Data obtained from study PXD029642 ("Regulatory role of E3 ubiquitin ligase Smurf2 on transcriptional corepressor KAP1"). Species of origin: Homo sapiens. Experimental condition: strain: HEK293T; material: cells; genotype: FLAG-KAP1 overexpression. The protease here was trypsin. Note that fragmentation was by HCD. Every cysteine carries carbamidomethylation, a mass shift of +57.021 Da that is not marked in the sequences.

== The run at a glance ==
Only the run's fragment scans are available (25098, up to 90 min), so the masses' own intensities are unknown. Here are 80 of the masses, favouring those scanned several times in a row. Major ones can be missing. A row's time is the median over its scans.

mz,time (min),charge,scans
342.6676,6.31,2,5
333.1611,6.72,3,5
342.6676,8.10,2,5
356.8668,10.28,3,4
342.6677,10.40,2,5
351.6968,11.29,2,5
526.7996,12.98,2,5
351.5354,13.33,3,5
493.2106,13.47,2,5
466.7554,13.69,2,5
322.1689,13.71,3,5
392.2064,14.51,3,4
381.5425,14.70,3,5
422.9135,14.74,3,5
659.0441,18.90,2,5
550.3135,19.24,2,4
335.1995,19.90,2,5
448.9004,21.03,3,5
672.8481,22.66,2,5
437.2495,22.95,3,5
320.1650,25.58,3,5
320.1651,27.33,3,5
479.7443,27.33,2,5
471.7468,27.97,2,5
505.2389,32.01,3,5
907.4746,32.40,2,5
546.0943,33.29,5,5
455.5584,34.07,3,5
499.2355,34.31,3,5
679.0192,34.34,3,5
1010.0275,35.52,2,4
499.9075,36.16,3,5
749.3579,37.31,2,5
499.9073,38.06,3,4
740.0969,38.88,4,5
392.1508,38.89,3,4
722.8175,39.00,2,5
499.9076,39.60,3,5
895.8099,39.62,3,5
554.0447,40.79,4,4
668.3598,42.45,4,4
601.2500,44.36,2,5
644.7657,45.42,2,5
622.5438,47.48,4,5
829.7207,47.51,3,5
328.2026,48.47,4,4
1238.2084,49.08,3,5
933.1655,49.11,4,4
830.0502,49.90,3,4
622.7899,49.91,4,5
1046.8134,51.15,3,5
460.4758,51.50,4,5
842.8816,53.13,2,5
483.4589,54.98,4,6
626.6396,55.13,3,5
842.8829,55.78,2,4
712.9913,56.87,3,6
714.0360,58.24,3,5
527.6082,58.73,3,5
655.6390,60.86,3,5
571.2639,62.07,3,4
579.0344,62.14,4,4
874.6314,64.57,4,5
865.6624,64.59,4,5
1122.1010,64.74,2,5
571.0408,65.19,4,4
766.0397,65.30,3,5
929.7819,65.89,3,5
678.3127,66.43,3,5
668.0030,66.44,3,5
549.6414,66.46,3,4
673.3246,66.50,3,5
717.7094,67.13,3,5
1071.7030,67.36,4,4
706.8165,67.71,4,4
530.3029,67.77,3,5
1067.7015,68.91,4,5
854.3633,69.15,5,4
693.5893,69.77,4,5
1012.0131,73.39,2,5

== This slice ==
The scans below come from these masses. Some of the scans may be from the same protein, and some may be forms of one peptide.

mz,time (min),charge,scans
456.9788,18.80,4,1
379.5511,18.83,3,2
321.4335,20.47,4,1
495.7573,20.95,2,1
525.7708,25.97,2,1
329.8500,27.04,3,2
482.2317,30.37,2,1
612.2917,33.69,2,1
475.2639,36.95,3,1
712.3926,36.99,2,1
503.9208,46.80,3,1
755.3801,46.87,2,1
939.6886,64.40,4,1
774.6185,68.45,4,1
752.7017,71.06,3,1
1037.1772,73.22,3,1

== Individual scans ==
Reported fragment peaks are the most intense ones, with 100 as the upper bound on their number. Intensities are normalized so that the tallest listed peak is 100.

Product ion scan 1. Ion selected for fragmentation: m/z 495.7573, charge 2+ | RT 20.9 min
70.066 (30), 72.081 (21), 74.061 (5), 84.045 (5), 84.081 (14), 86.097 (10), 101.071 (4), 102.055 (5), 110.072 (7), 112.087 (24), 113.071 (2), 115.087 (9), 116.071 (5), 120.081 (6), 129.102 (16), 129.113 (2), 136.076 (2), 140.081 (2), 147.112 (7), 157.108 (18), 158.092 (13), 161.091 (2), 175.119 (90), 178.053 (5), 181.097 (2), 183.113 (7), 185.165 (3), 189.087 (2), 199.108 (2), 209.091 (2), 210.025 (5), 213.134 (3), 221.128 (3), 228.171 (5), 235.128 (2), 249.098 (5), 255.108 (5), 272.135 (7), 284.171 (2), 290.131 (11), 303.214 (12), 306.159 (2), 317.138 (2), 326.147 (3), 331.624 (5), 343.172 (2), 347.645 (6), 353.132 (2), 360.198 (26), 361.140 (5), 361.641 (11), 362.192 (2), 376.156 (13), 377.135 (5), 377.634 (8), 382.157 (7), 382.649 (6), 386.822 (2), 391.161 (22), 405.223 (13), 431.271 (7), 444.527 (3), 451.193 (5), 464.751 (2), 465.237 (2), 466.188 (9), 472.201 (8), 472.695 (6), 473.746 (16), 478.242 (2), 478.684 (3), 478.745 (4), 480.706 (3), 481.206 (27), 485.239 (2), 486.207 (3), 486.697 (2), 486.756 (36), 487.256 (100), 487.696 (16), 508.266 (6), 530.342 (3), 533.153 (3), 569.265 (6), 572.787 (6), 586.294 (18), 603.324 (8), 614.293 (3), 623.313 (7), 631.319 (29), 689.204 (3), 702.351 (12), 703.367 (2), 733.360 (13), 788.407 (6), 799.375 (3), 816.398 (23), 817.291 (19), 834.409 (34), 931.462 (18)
Best candidate: RTFPEANR [0.99]
Protein: Zinc finger protein 114 (ZNF114, Q8NC26)
Fragment annotation:
| m/z | ion |
|---|---|
| 175.119 | y1 |
| 486.756 | precursor-H2O(2+) |
| 834.409 | y7 |
| 70.066 | immonium P |
| 631.319 | b5 |
| 360.198 | y3 |
| 112.087 | immonium R-NH3 |
| 816.398 | b7 |
| 157.108 | y1-H2O |
| 586.294 | y5 |
| 733.360 | y6 |
| 158.092 | y1-NH3 |
| 405.223 | b3 |
| 702.351 | b6 |
| 603.324 | a5 |
| 272.135 | y2-NH3 |
| 120.081 | immonium F |
| 788.407 | a7 |
| 569.265 | y5-NH3 |
| 84.045 | immonium E-H2O |
| 102.055 | immonium E |
| 74.061 | immonium T |
| 614.293 | b5-NH3 |
| 799.375 | b7-NH3 |
| 129.113 | a1 |
| 343.172 | y3-NH3 |

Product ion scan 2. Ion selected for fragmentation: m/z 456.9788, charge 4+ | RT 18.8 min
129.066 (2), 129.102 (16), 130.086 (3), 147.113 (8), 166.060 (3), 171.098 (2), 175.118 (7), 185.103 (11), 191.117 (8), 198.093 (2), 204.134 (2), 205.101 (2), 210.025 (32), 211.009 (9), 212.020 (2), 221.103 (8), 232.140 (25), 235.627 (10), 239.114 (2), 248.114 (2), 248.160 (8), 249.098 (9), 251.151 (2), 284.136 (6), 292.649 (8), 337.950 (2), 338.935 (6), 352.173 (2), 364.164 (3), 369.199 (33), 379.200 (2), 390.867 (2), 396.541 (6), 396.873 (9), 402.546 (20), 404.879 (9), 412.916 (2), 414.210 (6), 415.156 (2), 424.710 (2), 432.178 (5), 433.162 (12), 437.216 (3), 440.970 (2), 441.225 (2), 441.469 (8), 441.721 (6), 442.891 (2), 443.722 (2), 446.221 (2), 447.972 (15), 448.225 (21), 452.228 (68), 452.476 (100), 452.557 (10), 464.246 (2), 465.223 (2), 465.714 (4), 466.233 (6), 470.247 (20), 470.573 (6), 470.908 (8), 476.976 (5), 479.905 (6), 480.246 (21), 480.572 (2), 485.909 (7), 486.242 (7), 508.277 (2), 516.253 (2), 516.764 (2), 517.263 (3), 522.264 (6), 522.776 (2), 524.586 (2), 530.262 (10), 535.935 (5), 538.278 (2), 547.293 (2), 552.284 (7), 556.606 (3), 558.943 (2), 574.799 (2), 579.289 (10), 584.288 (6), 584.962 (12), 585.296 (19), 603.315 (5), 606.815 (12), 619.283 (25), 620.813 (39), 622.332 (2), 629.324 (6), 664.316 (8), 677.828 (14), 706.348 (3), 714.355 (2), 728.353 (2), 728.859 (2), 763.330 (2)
Best candidate: AFREDGSLRAHNTHGR via the M+1 peak [0.99]
Protein: Zinc finger protein 114 (ZNF114, Q8NC26)
Fragment annotation:
| m/z | ion |
|---|---|
| 452.476 | precursor-NH3(4+) |
| 452.228 | b12(3+) |
| 620.813 | b11(2+) |
| 369.199 | y3 |
| 619.283 | b5 |
| 232.140 | y2 |
| 470.247 | y4 |
| 402.546 | y11(3+) |
| 585.296 | y15(3+) iso1 |
| 677.828 | b12(2+) |
| 584.962 | y15(3+) |
| 185.103 | y3(2+) |
| 235.627 | y4(2+) |
| 292.649 | y5(2+) |
| 191.117 | a2 |
| 221.103 | int TH-H2O |
| 486.242 | b4-H2O |
| 552.284 | b10(2+) |
| 175.118 | y1 |
| 485.909 | b13(3+) |
| 466.233 | y8-NH3(2+) |
| 284.136 | y5-NH3(2+) |
| 414.210 | b11(3+) |
| 584.288 | y5 |
| 535.935 | y14(3+) |
| 603.315 | y11(2+) |
| 517.263 | b9(2+) iso1 |
| 728.859 | b13(2+) iso1 |
| 516.764 | b9(2+) |
| 574.799 | y10(2+) |
| 763.330 | b7 |
| 522.776 | y9-NH3(2+) |
| 728.353 | b13(2+) |
| 352.173 | y3-NH3 |
| 239.114 | int TH |

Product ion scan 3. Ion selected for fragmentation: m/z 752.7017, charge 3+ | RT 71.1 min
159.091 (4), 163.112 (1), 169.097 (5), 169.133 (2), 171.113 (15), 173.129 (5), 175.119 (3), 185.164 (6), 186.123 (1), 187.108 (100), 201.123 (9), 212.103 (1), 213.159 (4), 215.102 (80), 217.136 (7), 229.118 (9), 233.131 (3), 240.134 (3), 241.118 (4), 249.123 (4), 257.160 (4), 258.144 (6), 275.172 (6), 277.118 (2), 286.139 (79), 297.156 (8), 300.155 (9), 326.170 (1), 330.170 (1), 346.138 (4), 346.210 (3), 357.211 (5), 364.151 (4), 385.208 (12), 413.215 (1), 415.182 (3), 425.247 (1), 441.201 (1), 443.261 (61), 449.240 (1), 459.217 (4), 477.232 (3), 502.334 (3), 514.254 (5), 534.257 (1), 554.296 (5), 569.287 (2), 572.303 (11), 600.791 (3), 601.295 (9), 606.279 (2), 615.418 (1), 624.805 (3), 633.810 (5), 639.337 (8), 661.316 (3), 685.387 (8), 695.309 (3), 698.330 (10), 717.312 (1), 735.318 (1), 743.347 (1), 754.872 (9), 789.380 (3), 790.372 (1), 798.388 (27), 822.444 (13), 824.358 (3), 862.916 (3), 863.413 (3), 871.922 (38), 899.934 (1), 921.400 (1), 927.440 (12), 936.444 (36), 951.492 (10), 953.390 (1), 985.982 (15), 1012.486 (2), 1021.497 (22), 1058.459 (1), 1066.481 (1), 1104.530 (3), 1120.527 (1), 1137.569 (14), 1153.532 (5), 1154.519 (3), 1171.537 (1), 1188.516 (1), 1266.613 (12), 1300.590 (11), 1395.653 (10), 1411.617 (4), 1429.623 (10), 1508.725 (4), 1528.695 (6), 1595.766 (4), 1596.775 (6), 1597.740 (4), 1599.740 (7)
Best candidate: DVAVEFSLEEWEHLEPAQK [0.99]
Protein: Zinc finger protein 267 (ZNF267, Q14586)
Fragment annotation:
| m/z | ion |
|---|---|
| 187.108 | a2 |
| 215.102 | b2 |
| 286.139 | b3 |
| 443.261 | y4 |
| 871.922 | y14(2+) |
| 936.444 | y15(2+) |
| 798.388 | y13(2+) |
| 1021.497 | y17(2+) |
| 985.982 | y16(2+) |
| 171.113 | int VA |
| 1137.569 | y9 |
| 822.444 | y7 |
| 927.440 | y15-H2O(2+) |
| 1266.613 | y10 |
| 385.208 | b4 |
| 572.303 | y5 |
| 1395.653 | y11 |
| 698.330 | y11(2+) |
| 951.492 | y8 |
| 201.123 | int SL |
| 229.118 | int VE |
| 300.155 | int AVE |
| 754.872 | y12(2+) |
| 297.156 | int PAQ |
| 685.387 | y6 |
| 258.144 | a3 |
| 275.172 | y2 |
| 1596.775 | y13 iso1 |
| 357.211 | a4 |
| 514.254 | b5 |
| 169.097 | int PA |
| 633.810 | y10(2+) |
| 173.129 | int SL-CO |
| 554.296 | y5-H2O |
| 249.123 | int EF-CO |
| 1508.725 | y12 |
| 1595.766 | y13 |
| 364.151 | int EFS |
| 346.138 | int EFS-H2O |
| 159.091 | immonium W |
| 257.160 | y2-H2O |
| 863.413 | y14-NH3(2+) |
| 346.210 | y3 |
| 477.232 | int EFSL |
| 789.380 | y13-H2O(2+) |
| 661.316 | b6 |
| 624.805 | y10-H2O(2+) |
| 862.916 | y14-H2O(2+) |
| 569.287 | y9(2+) |
| 1012.486 | y17-H2O(2+) |
| 277.118 | int EF |

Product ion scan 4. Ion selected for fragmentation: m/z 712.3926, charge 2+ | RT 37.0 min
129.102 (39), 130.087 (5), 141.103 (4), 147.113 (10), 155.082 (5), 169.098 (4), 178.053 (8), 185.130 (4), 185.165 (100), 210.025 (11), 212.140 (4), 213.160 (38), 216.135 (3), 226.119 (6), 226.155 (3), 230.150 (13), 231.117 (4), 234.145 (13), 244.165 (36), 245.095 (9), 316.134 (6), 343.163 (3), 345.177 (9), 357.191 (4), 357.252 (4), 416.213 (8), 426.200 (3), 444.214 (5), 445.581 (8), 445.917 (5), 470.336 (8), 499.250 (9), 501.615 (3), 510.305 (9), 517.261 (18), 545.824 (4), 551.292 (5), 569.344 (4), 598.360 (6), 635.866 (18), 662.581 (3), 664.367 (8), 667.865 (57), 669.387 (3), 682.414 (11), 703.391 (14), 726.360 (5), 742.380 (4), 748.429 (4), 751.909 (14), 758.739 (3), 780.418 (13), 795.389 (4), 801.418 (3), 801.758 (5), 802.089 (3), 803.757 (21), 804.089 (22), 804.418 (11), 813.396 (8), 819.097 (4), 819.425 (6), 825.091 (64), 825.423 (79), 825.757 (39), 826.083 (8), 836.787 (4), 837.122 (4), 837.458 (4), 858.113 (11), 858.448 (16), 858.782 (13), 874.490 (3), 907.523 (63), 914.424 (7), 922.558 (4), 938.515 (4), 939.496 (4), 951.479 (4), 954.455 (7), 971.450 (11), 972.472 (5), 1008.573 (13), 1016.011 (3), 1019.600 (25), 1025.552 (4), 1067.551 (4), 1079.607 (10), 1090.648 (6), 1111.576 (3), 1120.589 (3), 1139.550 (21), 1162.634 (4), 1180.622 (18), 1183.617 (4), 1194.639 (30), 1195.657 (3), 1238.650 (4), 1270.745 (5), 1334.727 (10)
Best candidate: TKDATPQPDILPK [0.99]
Protein: Zinc finger protein 114 (ZNF114, Q8NC26)
Fragment annotation:
| m/z | ion |
|---|---|
| 907.523 | y8 |
| 129.102 | y1-H2O |
| 244.165 | y2 |
| 1194.639 | y11 |
| 1180.622 | b11 |
| 517.261 | b5 |
| 703.391 | precursor-H2O(2+) |
| 230.150 | b2 |
| 1008.573 | y9 |
| 682.414 | y6 |
| 1079.607 | y10 |
| 147.113 | y1 |
| 499.250 | b5-H2O |
| 345.177 | b3 |
| 416.213 | b4 |
| 664.367 | int PQPDIL |
| 470.336 | y4 |
| 954.455 | b9 |
| 130.087 | y1-NH3 |
| 357.252 | y3 |
| 212.140 | b2-H2O |
| 742.380 | b7 |
| 226.155 | y2-H2O |

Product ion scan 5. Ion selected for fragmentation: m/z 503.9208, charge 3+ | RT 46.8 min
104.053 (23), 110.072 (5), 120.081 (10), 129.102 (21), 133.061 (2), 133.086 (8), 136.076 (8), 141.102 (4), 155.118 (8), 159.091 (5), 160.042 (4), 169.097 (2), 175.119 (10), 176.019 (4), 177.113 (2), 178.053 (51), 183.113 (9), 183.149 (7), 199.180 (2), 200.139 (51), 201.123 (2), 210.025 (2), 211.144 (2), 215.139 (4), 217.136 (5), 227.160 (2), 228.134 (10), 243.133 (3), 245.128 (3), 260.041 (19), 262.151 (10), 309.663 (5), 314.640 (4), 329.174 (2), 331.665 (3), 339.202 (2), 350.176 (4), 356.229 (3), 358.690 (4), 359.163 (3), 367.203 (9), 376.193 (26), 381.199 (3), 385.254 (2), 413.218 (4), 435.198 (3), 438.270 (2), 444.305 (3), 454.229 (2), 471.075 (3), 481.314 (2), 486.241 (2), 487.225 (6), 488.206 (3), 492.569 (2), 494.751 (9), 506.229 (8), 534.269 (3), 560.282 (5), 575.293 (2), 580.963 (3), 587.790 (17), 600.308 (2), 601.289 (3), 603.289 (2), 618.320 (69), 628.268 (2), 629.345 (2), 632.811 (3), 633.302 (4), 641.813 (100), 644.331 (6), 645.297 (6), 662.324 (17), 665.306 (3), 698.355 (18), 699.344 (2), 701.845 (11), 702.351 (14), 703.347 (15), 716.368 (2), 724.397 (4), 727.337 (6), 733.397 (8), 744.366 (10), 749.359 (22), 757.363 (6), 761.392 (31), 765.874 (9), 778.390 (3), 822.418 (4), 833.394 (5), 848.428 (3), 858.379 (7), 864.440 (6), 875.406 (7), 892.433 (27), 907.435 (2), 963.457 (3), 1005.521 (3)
Best candidate: NLYRDVMLENSR [0.99]
Protein: Zinc finger protein 114 (ZNF114, Q8NC26)
Fragment annotation:
| m/z | ion |
|---|---|
| 641.813 | y10(2+) |
| 618.320 | y5 |
| 200.139 | a2 |
| 761.392 | b6 |
| 892.433 | b7 |
| 376.193 | y3 |
| 104.053 | immonium M |
| 749.359 | y6 |
| 698.355 | y11(2+) |
| 662.324 | b5 |
| 262.151 | y2 |
| 744.366 | b6-NH3 |
| 228.134 | b2 |
| 175.119 | y1 |
| 494.751 | b8-NH3(2+) |
| 733.397 | a6 |
| 136.076 | immonium Y |
| 875.406 | b7-NH3 |
| 487.225 | y4-H2O |
| 645.297 | b5-NH3 |
| 864.440 | a7 |
| 560.282 | y9(2+) |
| 309.663 | y5(2+) |
| 633.302 | y10-NH3(2+) |
| 215.139 | int LE-CO |
| 632.811 | y10-H2O(2+) |
| 331.665 | b5(2+) |
| 435.198 | int YRD |
| 1005.521 | b8 |
| 243.133 | int LE |
| 488.206 | y4-NH3 |
| 359.163 | y3-NH3 |
| 534.269 | int YRDV |
| 848.428 | y7 |
| 601.289 | y5-NH3 |
| 963.457 | y8 |
| 381.199 | b6(2+) |
| 600.308 | y5-H2O |

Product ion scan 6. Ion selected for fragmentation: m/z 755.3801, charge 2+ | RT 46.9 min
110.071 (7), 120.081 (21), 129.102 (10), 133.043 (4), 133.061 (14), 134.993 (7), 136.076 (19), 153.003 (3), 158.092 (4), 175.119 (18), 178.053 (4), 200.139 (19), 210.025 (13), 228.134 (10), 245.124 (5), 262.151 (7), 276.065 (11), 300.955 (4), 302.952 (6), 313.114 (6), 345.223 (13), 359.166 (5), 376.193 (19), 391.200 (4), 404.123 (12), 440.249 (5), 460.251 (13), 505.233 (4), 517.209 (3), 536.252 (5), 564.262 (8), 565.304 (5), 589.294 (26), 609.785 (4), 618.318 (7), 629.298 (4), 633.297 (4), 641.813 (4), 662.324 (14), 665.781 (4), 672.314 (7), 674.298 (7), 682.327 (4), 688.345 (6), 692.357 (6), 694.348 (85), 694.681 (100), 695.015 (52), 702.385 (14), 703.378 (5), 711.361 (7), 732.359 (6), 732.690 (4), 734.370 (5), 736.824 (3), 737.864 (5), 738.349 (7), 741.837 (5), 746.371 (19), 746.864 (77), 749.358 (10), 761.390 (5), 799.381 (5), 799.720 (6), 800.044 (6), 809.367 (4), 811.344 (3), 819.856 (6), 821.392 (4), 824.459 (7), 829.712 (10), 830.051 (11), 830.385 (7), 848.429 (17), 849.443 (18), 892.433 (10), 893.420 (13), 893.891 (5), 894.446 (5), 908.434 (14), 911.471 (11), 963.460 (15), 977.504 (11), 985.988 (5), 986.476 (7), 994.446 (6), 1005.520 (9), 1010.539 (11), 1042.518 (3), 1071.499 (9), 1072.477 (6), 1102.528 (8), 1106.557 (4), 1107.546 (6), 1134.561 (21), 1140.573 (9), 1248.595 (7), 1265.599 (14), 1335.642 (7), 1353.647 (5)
Same neutral mass as scan 5, in a different charge state and at about the same time. The peaks in common include that scan's y1, y2, y3, y5, y6, y7, y8 and y10(2+).
Best candidate: NLYRDVMLENSR [0.99]
Protein: Zinc finger protein 114 (ZNF114, Q8NC26)
Fragment annotation:
| m/z | ion |
|---|---|
| 746.864 | precursor-NH3(2+) |
| 1134.561 | b9 |
| 746.371 | precursor-H2O(2+) |
| 136.076 | immonium Y |
| 200.139 | a2 |
| 376.193 | y3 |
| 175.119 | y1 |
| 848.429 | y7 |
| 963.460 | y8 |
| 662.324 | b5 |
| 1265.599 | y10-NH3 |
| 749.358 | y6 |
| 228.134 | b2 |
| 892.433 | b7 |
| 1005.520 | b8 |
| 1102.528 | y9-NH3 |
| 262.151 | y2 |
| 618.318 | y5 |
| 1335.642 | b11 |
| 1248.595 | b10 |
| 761.390 | b6 |
| 359.166 | y3-NH3 |
| 245.124 | y2-NH3 |
| 158.092 | y1-NH3 |
| 633.297 | y10-NH3(2+) |
| 505.233 | y4 |
| 1106.557 | a9 |
| 391.200 | b3 |
| 641.813 | y10(2+) |

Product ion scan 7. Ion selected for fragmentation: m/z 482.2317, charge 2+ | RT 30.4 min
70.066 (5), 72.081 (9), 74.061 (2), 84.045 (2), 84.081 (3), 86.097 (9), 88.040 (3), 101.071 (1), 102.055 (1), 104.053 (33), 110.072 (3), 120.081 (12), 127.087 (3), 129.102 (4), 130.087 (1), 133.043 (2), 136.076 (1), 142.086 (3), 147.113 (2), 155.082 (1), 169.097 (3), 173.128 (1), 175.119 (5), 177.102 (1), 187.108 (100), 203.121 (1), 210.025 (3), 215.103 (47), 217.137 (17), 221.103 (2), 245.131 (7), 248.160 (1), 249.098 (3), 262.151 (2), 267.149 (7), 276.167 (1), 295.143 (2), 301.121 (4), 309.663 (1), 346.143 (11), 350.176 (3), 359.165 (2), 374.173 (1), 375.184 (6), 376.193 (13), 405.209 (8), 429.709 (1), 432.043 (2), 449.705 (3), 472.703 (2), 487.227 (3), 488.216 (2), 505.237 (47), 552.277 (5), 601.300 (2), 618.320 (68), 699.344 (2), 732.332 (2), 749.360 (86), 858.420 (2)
Compared with scan 5, this peptide measures about 546.29 Da lighter. Recurring here: scan 5's y1, y2, y3, y5, y5(2+) and y6. Shifted by that mass: scan 5's b6 to 215.103 (b2 here), b7 to 346.143 (b3 here).
Best candidate: DVMLENSR [0.99]
Protein: Zinc finger protein 114 (ZNF114, Q8NC26)
Fragment annotation:
| m/z | ion |
|---|---|
| 187.108 | a2 |
| 749.360 | y6 |
| 618.320 | y5 |
| 215.103 | b2 |
| 505.237 | y4 |
| 104.053 | immonium M |
| 217.137 | int ML-CO |
| 376.193 | y3 |
| 346.143 | b3 |
| 86.097 | immonium L/I |
| 72.081 | immonium V |
| 245.131 | int ML |
| 375.184 | y6(2+) |
| 175.119 | y1 |
| 88.040 | a1 |
| 487.227 | y4-H2O |
| 262.151 | y2 |
| 732.332 | y6-NH3 |
| 84.045 | immonium E-H2O |
| 601.300 | y5-NH3 |
| 359.165 | y3-NH3 |
| 488.216 | int MLEN |
| 102.055 | immonium E |
| 374.173 | int MLE |
| 309.663 | y5(2+) |

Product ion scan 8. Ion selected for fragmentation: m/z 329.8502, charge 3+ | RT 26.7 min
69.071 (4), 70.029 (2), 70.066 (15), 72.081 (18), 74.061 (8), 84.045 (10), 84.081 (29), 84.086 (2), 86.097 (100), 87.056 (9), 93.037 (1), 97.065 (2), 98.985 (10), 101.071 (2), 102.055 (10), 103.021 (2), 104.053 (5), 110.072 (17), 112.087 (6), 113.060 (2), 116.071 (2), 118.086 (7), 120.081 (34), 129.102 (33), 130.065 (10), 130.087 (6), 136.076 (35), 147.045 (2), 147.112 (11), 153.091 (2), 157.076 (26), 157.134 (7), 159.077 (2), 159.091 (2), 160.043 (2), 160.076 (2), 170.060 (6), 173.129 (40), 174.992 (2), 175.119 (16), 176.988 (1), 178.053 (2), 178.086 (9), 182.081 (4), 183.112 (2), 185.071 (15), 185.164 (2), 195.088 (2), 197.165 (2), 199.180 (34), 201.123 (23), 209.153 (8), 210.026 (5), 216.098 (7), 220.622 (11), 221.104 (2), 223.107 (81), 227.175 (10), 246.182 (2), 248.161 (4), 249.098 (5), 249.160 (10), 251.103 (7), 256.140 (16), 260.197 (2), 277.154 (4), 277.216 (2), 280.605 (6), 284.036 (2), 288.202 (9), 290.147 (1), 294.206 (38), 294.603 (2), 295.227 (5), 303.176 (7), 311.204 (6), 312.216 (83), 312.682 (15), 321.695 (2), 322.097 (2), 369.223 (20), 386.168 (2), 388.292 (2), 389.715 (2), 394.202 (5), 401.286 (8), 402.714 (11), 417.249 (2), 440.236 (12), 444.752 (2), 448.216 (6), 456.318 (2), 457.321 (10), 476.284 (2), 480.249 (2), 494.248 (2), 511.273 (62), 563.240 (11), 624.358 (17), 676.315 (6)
Best candidate: SYLIAHQR [0.80]; else SYLLAHQR [0.20]
Protein: Zinc finger protein 267 (ZNF267, Q14586) (or a close relative)
Fragment annotation for the leading candidate:
| m/z | ion |
|---|---|
| 86.097 | immonium L/I |
| 223.107 | a2 |
| 511.273 | y4 |
| 136.076 | immonium Y |
| 369.223 | y6(2+) |
| 624.358 | y5 |
| 110.072 | immonium H |
| 175.119 | y1 |
| 256.140 | y4(2+) |
| 312.682 | y5(2+) |
| 440.236 | y3 |
| 220.622 | y3(2+) |
| 84.045 | immonium Q-NH3 |
| 251.103 | b2 |
| 303.176 | y2 |
| 112.087 | immonium R-NH3 |
| 494.248 | y4-NH3 |
| 101.071 | immonium Q |

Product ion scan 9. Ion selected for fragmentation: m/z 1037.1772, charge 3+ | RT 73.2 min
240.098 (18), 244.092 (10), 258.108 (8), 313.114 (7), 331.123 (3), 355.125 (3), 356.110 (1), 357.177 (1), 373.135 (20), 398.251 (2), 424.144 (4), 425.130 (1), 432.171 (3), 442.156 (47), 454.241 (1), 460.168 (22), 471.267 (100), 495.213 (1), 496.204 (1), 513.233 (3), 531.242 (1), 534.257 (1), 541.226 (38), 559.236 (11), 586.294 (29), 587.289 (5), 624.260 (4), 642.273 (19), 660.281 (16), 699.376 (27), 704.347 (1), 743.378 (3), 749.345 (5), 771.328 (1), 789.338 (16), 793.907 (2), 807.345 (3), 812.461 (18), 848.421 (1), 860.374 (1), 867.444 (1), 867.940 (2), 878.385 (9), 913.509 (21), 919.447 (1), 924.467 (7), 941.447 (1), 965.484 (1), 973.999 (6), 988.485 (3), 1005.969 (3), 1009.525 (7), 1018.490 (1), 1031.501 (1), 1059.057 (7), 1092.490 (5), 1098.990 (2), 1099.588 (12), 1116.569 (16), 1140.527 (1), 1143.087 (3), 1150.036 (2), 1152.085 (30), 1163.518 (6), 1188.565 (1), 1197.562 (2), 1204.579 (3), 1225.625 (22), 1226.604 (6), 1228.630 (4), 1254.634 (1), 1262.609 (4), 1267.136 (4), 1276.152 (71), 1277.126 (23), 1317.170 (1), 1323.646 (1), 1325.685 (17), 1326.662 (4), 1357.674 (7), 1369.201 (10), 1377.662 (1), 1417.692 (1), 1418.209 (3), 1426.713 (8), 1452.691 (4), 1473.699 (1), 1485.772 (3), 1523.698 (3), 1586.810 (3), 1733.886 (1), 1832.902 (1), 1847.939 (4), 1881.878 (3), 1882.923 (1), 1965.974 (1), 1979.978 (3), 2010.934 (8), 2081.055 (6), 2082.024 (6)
Best candidate: [+42.0106]-SQDSVTFADVAVNFTKEEWTLLDPAQR [0.99]
Protein: Zinc finger protein 114 (ZNF114, Q8NC26)
Fragment annotation:
| m/z | ion |
|---|---|
| 471.267 | y4 |
| 1276.152 | y22(2+) |
| 442.156 | b4-H2O |
| 541.226 | b5-H2O |
| 1152.085 | y20(2+) |
| 586.294 | y5 |
| 699.376 | y6 |
| 1225.625 | y21(2+) |
| 460.168 | b4 |
| 913.509 | y8 |
| 373.135 | b3 |
| 642.273 | b6-H2O |
| 240.098 | b2-H2O |
| 812.461 | y7 |
| 1325.685 | y23(2+) |
| 660.281 | b6 |
| 1116.569 | y19(2+) |
| 789.338 | b7-H2O |
| 1099.588 | y9 |
| 559.236 | b5 |
| 244.092 | int QD |
| 1369.201 | y24(2+) |
| 878.385 | b8 |
| 2010.934 | b18 |
| 1426.713 | y25(2+) |
| 258.108 | b2 |
| 924.467 | y15(2+) |
| 1059.057 | y18(2+) |
| 1009.525 | y17(2+) |
| 313.114 | int QDS-H2O |
| 1357.674 | y11 |
| 1163.518 | b11 |
| 973.999 | y16(2+) |
| 1092.490 | b10 |
| 1228.630 | y10 |
| 1847.939 | y15 |
| 1267.136 | y22-H2O(2+) |
| 743.378 | y12(2+) |
| 1586.810 | y13 |
| 355.125 | b3-H2O |
| 432.171 | a4 |
| 1881.878 | b17 |
| 1418.209 | y25-NH3(2+) |
| 1523.698 | b14 |
| 1143.087 | y20-H2O(2+) |
| 331.123 | int QDS |
| 1005.969 | b18(2+) |
| 1485.772 | y12 |
| 807.345 | b7 |
| 793.907 | y13(2+) |
| 1098.990 | b19(2+) |
| 1197.562 | b21-NH3(2+) |
| 941.447 | b17(2+) |
| 1031.501 | precursor-NH3(3+) |
| 454.241 | y4-NH3 |
| 1317.170 | y23-NH3(2+) |
| 1140.527 | b20-H2O(2+) |
| 860.374 | b8-H2O |
| 356.110 | b3-NH3 |
| 1733.886 | y14 |
| 1417.692 | y25-H2O(2+) |
| 531.242 | a5 |
| 867.444 | y14(2+) |
| 965.484 | y16-NH3(2+) |
| 357.177 | int ADVA |

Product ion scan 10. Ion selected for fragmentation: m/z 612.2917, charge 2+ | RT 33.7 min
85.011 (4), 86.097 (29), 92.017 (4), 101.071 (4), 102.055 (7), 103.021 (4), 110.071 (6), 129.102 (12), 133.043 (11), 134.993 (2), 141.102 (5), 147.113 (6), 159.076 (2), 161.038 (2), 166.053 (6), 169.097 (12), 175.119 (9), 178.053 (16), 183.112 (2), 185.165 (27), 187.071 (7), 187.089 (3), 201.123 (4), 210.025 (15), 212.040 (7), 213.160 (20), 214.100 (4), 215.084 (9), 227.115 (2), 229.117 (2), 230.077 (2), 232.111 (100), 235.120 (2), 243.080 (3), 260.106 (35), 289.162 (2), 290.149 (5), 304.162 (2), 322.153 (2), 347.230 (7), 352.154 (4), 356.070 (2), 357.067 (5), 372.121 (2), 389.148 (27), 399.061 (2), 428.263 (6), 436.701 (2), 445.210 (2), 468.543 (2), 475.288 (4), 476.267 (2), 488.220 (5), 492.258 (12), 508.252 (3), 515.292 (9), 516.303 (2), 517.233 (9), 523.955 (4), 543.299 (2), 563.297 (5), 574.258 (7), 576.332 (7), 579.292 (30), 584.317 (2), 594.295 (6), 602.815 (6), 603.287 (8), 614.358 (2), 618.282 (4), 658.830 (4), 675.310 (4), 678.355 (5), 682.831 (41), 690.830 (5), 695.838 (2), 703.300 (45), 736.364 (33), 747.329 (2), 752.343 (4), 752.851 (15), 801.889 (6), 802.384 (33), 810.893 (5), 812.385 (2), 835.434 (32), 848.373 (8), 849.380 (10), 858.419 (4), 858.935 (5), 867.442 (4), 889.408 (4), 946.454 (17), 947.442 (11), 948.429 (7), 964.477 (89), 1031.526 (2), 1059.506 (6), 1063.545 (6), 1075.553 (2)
Best candidate: CVEVCTQSLK [0.99]
Protein: Zinc finger protein 267 (ZNF267, Q14586)
Fragment annotation:
| m/z | ion |
|---|---|
| 232.111 | a2 |
| 964.477 | y8 |
| 260.106 | b2 |
| 736.364 | y6 |
| 835.434 | y7 |
| 86.097 | immonium L/I |
| 389.148 | b3 |
| 129.102 | y1-H2O |
| 133.043 | a1 |
| 947.442 | y8-NH3 |
| 603.287 | precursor-H2O(2+) |
| 102.055 | immonium E |
| 576.332 | y5 |
| 347.230 | y3 |
| 147.113 | y1 |
| 1063.545 | y9 |
| 488.220 | b4 |
| 101.071 | immonium Q |
| 475.288 | y4 |
| 201.123 | int SL |
| 229.117 | int VE |
| 183.112 | int SL-H2O |

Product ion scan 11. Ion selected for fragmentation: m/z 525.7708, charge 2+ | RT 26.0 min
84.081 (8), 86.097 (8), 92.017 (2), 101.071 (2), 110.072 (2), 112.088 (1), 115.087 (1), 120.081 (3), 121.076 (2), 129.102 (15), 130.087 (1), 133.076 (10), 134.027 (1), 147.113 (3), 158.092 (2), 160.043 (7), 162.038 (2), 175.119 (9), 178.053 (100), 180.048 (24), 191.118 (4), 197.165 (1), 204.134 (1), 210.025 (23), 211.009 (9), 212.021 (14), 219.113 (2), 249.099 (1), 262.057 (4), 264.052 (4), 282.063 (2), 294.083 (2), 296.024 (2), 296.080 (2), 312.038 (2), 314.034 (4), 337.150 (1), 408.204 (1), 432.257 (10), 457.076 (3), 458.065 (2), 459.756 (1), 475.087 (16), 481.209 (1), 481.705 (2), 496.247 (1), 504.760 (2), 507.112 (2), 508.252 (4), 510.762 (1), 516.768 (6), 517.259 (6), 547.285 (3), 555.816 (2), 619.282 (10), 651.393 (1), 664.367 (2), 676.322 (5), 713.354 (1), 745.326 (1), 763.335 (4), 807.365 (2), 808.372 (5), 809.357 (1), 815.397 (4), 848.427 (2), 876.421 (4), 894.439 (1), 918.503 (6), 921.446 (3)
Best candidate: AFREDGSLR [0.99]
Protein: Zinc finger protein 114 (ZNF114, Q8NC26)
Fragment annotation:
| m/z | ion |
|---|---|
| 432.257 | y4 |
| 619.282 | b5 |
| 175.119 | y1 |
| 86.097 | immonium L/I |
| 516.768 | precursor-H2O(2+) |
| 517.259 | precursor-NH3(2+) |
| 676.322 | y6 |
| 876.421 | b8 |
| 191.118 | a2 |
| 815.397 | y7-NH3 |
| 763.335 | b7 |
| 120.081 | immonium F |
| 547.285 | y5 |
| 848.427 | a8 |
| 158.092 | y1-NH3 |
| 219.113 | b2 |
| 745.326 | b7-H2O |
| 408.204 | y7-NH3(2+) |
| 112.088 | immonium R-NH3 |

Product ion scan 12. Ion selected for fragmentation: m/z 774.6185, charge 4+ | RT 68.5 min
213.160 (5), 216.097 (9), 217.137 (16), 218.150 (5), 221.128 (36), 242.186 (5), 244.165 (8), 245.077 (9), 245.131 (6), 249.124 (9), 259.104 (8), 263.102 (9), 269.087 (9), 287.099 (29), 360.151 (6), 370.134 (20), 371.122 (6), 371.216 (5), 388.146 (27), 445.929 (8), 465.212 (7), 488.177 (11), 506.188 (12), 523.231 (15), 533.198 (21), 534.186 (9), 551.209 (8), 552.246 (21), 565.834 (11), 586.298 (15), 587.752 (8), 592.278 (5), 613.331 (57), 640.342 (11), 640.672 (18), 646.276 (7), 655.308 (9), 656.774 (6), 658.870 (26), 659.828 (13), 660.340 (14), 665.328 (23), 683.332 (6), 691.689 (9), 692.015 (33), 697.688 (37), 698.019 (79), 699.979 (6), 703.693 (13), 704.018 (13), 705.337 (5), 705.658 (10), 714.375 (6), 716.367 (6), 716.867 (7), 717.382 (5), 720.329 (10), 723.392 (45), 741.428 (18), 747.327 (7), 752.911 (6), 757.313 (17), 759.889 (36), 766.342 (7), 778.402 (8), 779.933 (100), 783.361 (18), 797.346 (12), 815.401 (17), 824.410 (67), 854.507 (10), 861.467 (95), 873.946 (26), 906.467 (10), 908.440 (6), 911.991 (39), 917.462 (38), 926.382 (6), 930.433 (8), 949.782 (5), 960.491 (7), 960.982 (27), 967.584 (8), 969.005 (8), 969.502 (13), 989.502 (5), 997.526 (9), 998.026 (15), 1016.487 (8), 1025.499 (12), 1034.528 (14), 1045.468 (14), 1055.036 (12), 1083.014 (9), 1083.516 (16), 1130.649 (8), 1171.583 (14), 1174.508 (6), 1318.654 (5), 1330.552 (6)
Best candidate: TFKYDQFDESSVESLFHQQILSSCAK via the M+1 peak [0.99]
Protein: Zinc finger protein 267 (ZNF267, Q14586)
Fragment annotation:
| m/z | ion |
|---|---|
| 824.410 | y14(2+) |
| 917.462 | y16(2+) |
| 759.889 | y13(2+) |
| 221.128 | a2 |
| 960.982 | y17(2+) |
| 873.946 | y15(2+) |
| 665.328 | y6 |
| 552.246 | y5 |
| 783.361 | b6 |
| 815.401 | y14-H2O(2+) |
| 1083.516 | y19(2+) iso1 |
| 523.231 | b8(2+) |
| 586.298 | y10(2+) |
| 1171.583 | y10 |
| 1045.468 | b8 |
| 1034.528 | y9 |
| 659.828 | y11(2+) |
| 1025.499 | y18(2+) |
| 506.188 | int DQFD |
| 906.467 | y8 |
| 249.124 | b2 |
| 1083.014 | y19(2+) |
| 655.308 | b5 |
| 1016.487 | y18-H2O(2+) |
| 930.433 | b7 |
| 778.402 | y7 |
| 587.752 | b9(2+) |
| 465.212 | y4 |
| 716.867 | y12(2+) iso1 |
| 766.342 | b6-NH3 |
| 1174.508 | b9 |
| 716.367 | y12(2+) |
| 1330.552 | b11-H2O |
| 1318.654 | y11 |
| 218.150 | y2 |

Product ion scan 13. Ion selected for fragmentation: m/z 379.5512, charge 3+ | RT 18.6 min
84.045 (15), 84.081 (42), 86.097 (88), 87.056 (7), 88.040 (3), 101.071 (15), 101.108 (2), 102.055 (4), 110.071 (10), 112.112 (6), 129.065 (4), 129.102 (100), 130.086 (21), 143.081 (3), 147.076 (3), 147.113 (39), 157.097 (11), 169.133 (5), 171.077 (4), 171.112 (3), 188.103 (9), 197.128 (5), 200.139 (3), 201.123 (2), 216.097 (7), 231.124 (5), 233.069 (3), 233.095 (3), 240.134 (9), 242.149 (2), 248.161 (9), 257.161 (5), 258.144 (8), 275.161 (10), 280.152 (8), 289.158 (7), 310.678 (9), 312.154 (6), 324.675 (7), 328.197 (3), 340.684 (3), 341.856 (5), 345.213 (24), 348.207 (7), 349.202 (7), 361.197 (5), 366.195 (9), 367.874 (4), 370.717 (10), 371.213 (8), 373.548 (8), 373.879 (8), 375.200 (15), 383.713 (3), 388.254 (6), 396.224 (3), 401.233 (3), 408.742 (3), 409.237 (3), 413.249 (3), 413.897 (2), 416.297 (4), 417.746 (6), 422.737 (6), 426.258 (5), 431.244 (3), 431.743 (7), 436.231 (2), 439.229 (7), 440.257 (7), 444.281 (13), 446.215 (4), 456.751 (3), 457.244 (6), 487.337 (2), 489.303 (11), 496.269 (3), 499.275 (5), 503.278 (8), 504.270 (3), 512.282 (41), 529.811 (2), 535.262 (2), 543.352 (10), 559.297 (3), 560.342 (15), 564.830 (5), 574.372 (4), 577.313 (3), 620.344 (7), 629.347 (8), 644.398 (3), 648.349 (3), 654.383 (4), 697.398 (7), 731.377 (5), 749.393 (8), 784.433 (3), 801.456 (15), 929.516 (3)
Best candidate: QLGAHLEQLK [0.80]
Protein: Cilia- and flagella-associated protein 206 (CFAP206, Q8IYR0), if the peptide is right
Fragment annotation:
| m/z | ion |
|---|---|
| 129.102 | y1-H2O |
| 86.097 | immonium L/I |
| 84.081 | immonium K-NH3 |
| 147.113 | y1 |
| 130.086 | y1-NH3 |
| 84.045 | immonium E-H2O |
| 101.071 | a1 |
| 375.200 | b7(2+) |
| 110.071 | immonium H |
| 366.195 | b7-H2O(2+) |
| 310.678 | b6(2+) |
| 373.879 | precursor-NH3(3+) |
| 749.393 | b7 |
| 373.548 | precursor-H2O(3+) |
| 439.229 | b8(2+) |
| 620.344 | b6 |
| 388.254 | y3 |
| 731.377 | b7-H2O |
| 102.055 | immonium E |
| 101.108 | immonium K |
| 242.149 | b2 |

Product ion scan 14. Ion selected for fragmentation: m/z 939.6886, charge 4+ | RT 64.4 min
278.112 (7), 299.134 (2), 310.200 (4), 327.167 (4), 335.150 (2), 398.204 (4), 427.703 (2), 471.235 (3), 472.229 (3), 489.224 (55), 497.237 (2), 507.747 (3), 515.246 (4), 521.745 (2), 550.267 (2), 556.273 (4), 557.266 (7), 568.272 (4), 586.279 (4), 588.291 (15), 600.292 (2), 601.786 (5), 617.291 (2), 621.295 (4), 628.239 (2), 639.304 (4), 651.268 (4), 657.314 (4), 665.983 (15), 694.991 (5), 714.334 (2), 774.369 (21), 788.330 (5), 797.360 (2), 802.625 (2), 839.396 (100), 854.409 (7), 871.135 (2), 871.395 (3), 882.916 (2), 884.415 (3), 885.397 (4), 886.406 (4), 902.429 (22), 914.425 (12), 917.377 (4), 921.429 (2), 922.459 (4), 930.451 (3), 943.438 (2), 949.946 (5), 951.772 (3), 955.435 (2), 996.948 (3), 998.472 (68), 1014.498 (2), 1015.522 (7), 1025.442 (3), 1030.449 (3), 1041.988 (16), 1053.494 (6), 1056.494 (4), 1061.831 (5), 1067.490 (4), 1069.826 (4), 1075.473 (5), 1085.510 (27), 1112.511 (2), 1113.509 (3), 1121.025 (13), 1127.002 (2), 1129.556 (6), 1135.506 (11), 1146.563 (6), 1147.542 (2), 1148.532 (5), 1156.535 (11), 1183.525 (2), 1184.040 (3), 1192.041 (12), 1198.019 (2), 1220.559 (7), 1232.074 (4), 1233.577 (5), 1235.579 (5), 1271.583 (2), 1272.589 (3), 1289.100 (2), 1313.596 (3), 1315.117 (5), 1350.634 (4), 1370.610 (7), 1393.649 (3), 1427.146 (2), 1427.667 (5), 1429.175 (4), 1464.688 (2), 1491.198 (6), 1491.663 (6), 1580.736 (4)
Best candidate: YNPVLNDSQKTHENNEDDGVLGWNIQWVPCGR via the M+1 peak [0.90]
Protein: Zinc finger protein 114 (ZNF114, Q8NC26)
Fragment annotation:
| m/z | ion |
|---|---|
| 998.472 | y8-NH3 |
| 489.224 | y4 |
| 902.429 | y7 |
| 774.369 | y6 |
| 588.291 | y5 |
| 1192.041 | b21(2+) |
| 1135.506 | b20(2+) |
| 1220.559 | b22(2+) |
| 278.112 | b2 |
| 1370.610 | b24(2+) |
| 1015.522 | y8 |
| 1129.556 | y9 |
| 1491.198 | b26(2+) |
| 886.406 | b8-NH3 |
| 885.397 | b8-H2O |
| 1056.494 | b27(3+) |
| 1113.509 | y9-NH3 iso1 |
| 471.235 | int LGWN |
| 1313.596 | b23(2+) |
| 951.772 | b25(3+) |
| 1112.511 | y9-NH3 |
| 1127.002 | b20-NH3(2+) |
| 1183.525 | b21-NH3(2+) |
| 1427.146 | b25(2+) |

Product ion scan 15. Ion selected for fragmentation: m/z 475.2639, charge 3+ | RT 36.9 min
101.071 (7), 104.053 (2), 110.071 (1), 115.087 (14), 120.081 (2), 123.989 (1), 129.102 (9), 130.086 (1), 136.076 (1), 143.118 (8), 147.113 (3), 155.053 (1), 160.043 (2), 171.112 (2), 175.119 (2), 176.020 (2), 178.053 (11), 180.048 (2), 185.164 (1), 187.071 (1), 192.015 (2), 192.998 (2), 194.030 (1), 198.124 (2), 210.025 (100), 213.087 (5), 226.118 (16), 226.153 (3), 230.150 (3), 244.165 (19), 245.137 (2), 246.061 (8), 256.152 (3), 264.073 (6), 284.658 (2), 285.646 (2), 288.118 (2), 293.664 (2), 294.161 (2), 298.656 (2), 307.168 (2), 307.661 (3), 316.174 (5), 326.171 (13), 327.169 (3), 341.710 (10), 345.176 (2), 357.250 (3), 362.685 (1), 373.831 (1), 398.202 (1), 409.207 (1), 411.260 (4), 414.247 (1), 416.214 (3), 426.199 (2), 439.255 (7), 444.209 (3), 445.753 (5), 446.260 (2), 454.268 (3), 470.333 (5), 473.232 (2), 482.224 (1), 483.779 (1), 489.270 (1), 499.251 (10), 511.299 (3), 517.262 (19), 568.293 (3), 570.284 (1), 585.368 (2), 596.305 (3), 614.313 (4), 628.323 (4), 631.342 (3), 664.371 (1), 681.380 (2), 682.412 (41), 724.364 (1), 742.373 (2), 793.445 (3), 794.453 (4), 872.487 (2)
Same neutral mass as scan 4, at another charge and at about the same time. Recurring here: that scan's b4, b5, b7, y1, y2, y3, y4 and y6.
Best candidate: TKDATPQPDILPK [0.99]
Protein: Zinc finger protein 114 (ZNF114, Q8NC26)
Fragment annotation:
| m/z | ion |
|---|---|
| 682.412 | y6 |
| 244.165 | y2 |
| 517.262 | b5 |
| 326.171 | int PDI |
| 499.251 | b5-H2O |
| 341.710 | y6(2+) |
| 129.102 | y1-H2O |
| 439.255 | int PDIL |
| 101.071 | immonium Q |
| 470.333 | y4 |
| 445.753 | y8-NH3(2+) |
| 614.313 | b6 |
| 793.445 | y7-NH3 |
| 416.214 | b4 |
| 357.250 | y3 |
| 454.268 | y8(2+) |
| 596.305 | b6-H2O |
| 226.153 | y2-H2O |
| 147.113 | y1 |
| 327.169 | b3-H2O |
| 230.150 | b2 |
| 307.661 | b6(2+) |
| 742.373 | b7 |
| 288.118 | int DAT |
| 298.656 | b6-H2O(2+) |
| 345.176 | b3 |
| 724.364 | b7-H2O |
| 362.685 | b7-H2O(2+) |
| 489.270 | a5 |
| 130.086 | y1-NH3 |
| 398.202 | b4-H2O |
| 664.371 | int PQPDIL |

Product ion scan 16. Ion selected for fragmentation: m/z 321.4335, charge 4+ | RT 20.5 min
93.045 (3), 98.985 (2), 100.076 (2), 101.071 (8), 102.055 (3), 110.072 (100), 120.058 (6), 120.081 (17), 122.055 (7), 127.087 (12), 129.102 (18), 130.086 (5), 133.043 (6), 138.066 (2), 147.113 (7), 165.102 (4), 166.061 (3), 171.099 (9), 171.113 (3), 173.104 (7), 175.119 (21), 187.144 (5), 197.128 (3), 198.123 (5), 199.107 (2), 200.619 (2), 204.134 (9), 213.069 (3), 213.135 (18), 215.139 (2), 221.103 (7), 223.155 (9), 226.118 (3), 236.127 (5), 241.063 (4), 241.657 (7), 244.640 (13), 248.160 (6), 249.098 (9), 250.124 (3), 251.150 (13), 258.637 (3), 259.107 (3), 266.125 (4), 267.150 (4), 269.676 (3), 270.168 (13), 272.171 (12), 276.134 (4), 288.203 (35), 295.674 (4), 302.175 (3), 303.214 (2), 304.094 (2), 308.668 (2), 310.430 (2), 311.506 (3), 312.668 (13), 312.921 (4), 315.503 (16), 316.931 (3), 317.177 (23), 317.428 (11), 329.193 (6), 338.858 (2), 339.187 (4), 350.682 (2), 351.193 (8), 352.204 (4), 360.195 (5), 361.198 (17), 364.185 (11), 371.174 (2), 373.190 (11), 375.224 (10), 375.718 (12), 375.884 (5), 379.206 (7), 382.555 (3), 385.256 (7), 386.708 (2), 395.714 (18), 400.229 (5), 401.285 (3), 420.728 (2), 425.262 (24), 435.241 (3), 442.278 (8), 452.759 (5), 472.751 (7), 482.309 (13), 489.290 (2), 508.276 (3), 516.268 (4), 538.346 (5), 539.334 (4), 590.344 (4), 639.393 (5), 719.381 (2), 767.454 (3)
Best candidate: HIQHQTIHIR [0.99]
Protein: Zinc finger protein 267 (ZNF267, Q14586)
Fragment annotation:
| m/z | ion |
|---|---|
| 110.072 | immonium H |
| 288.203 | y2 |
| 425.262 | y3 |
| 317.177 | precursor-NH3(4+) |
| 175.119 | y1 |
| 213.135 | y3(2+) |
| 361.198 | b3-H2O |
| 251.150 | b2 |
| 375.718 | y6-NH3(2+) |
| 317.428 | precursor-NH3(4+) iso1 |
| 373.190 | b6(2+) |
| 364.185 | b6-H2O(2+) |
| 375.224 | y6-H2O(2+) |
| 223.155 | a2 |
| 101.071 | immonium Q |
| 379.206 | b3 |
| 187.144 | int TI-CO |
| 452.759 | y7(2+) |
| 538.346 | y4 |
| 639.393 | y5 |
| 266.125 | int QH |
| 516.268 | b4 |
| 258.637 | b4(2+) |
| 302.175 | y7(3+) |
| 508.276 | y8-NH3(2+) |
| 382.555 | y9(3+) |
| 316.931 | precursor-H2O(4+) |
| 197.128 | int TI-H2O |
| 767.454 | y6 |
| 250.124 | b4-NH3(2+) |
| 269.676 | y4(2+) |
| 420.728 | b7-H2O(2+) |
| 215.139 | int TI |

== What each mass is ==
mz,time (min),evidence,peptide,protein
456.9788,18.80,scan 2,AFREDGSLRAHNTHGR via the M+1 peak,ZNF114
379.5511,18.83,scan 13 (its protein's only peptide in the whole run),QLGAHLEQLK (uncertain),"CFAP206, if the peptide is right (rests on one peptide)"
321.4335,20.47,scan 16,HIQHQTIHIR,ZNF267
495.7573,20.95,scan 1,RTFPEANR,ZNF114
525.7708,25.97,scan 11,AFREDGSLR,ZNF114
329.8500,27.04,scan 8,SYLIAHQR (I or L uncertain),ZNF267 (or a close relative)
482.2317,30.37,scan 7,DVMLENSR,ZNF114
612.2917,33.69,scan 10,CVEVCTQSLK,ZNF267
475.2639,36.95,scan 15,TKDATPQPDILPK,ZNF114
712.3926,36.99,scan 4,TKDATPQPDILPK,ZNF114
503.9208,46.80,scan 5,NLYRDVMLENSR,ZNF114
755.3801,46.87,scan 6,NLYRDVMLENSR,ZNF114
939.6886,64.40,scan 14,YNPVLNDSQKTHENNEDDGVLGWNIQWVPCGR via the M+1 peak,ZNF114
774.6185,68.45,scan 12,TFKYDQFDESSVESLFHQQILSSCAK via the M+1 peak,ZNF267
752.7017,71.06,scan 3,DVAVEFSLEEWEHLEPAQK,ZNF267
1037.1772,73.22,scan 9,[+42.0106]-SQDSVTFADVAVNFTKEEWTLLDPAQR,ZNF114

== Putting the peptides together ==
- Scans 1, 2, 4, 5, 6, 7, 9, 11, 14 and 15: 8 peptides of Zinc finger protein 114 (ZNF114, Q8NC26). These scans cover residues 2-40, 53-73, 160-191 and 229-244 of its 417 residues.
- Scans 3, 8, 10, 12 and 16: 5 peptides of Zinc finger protein 267 (ZNF267, Q14586). These scans cover residues 8-26, 133-158, 272-291 and 729-736 of its 743 residues. 1 of the peptides could also come from a close relative.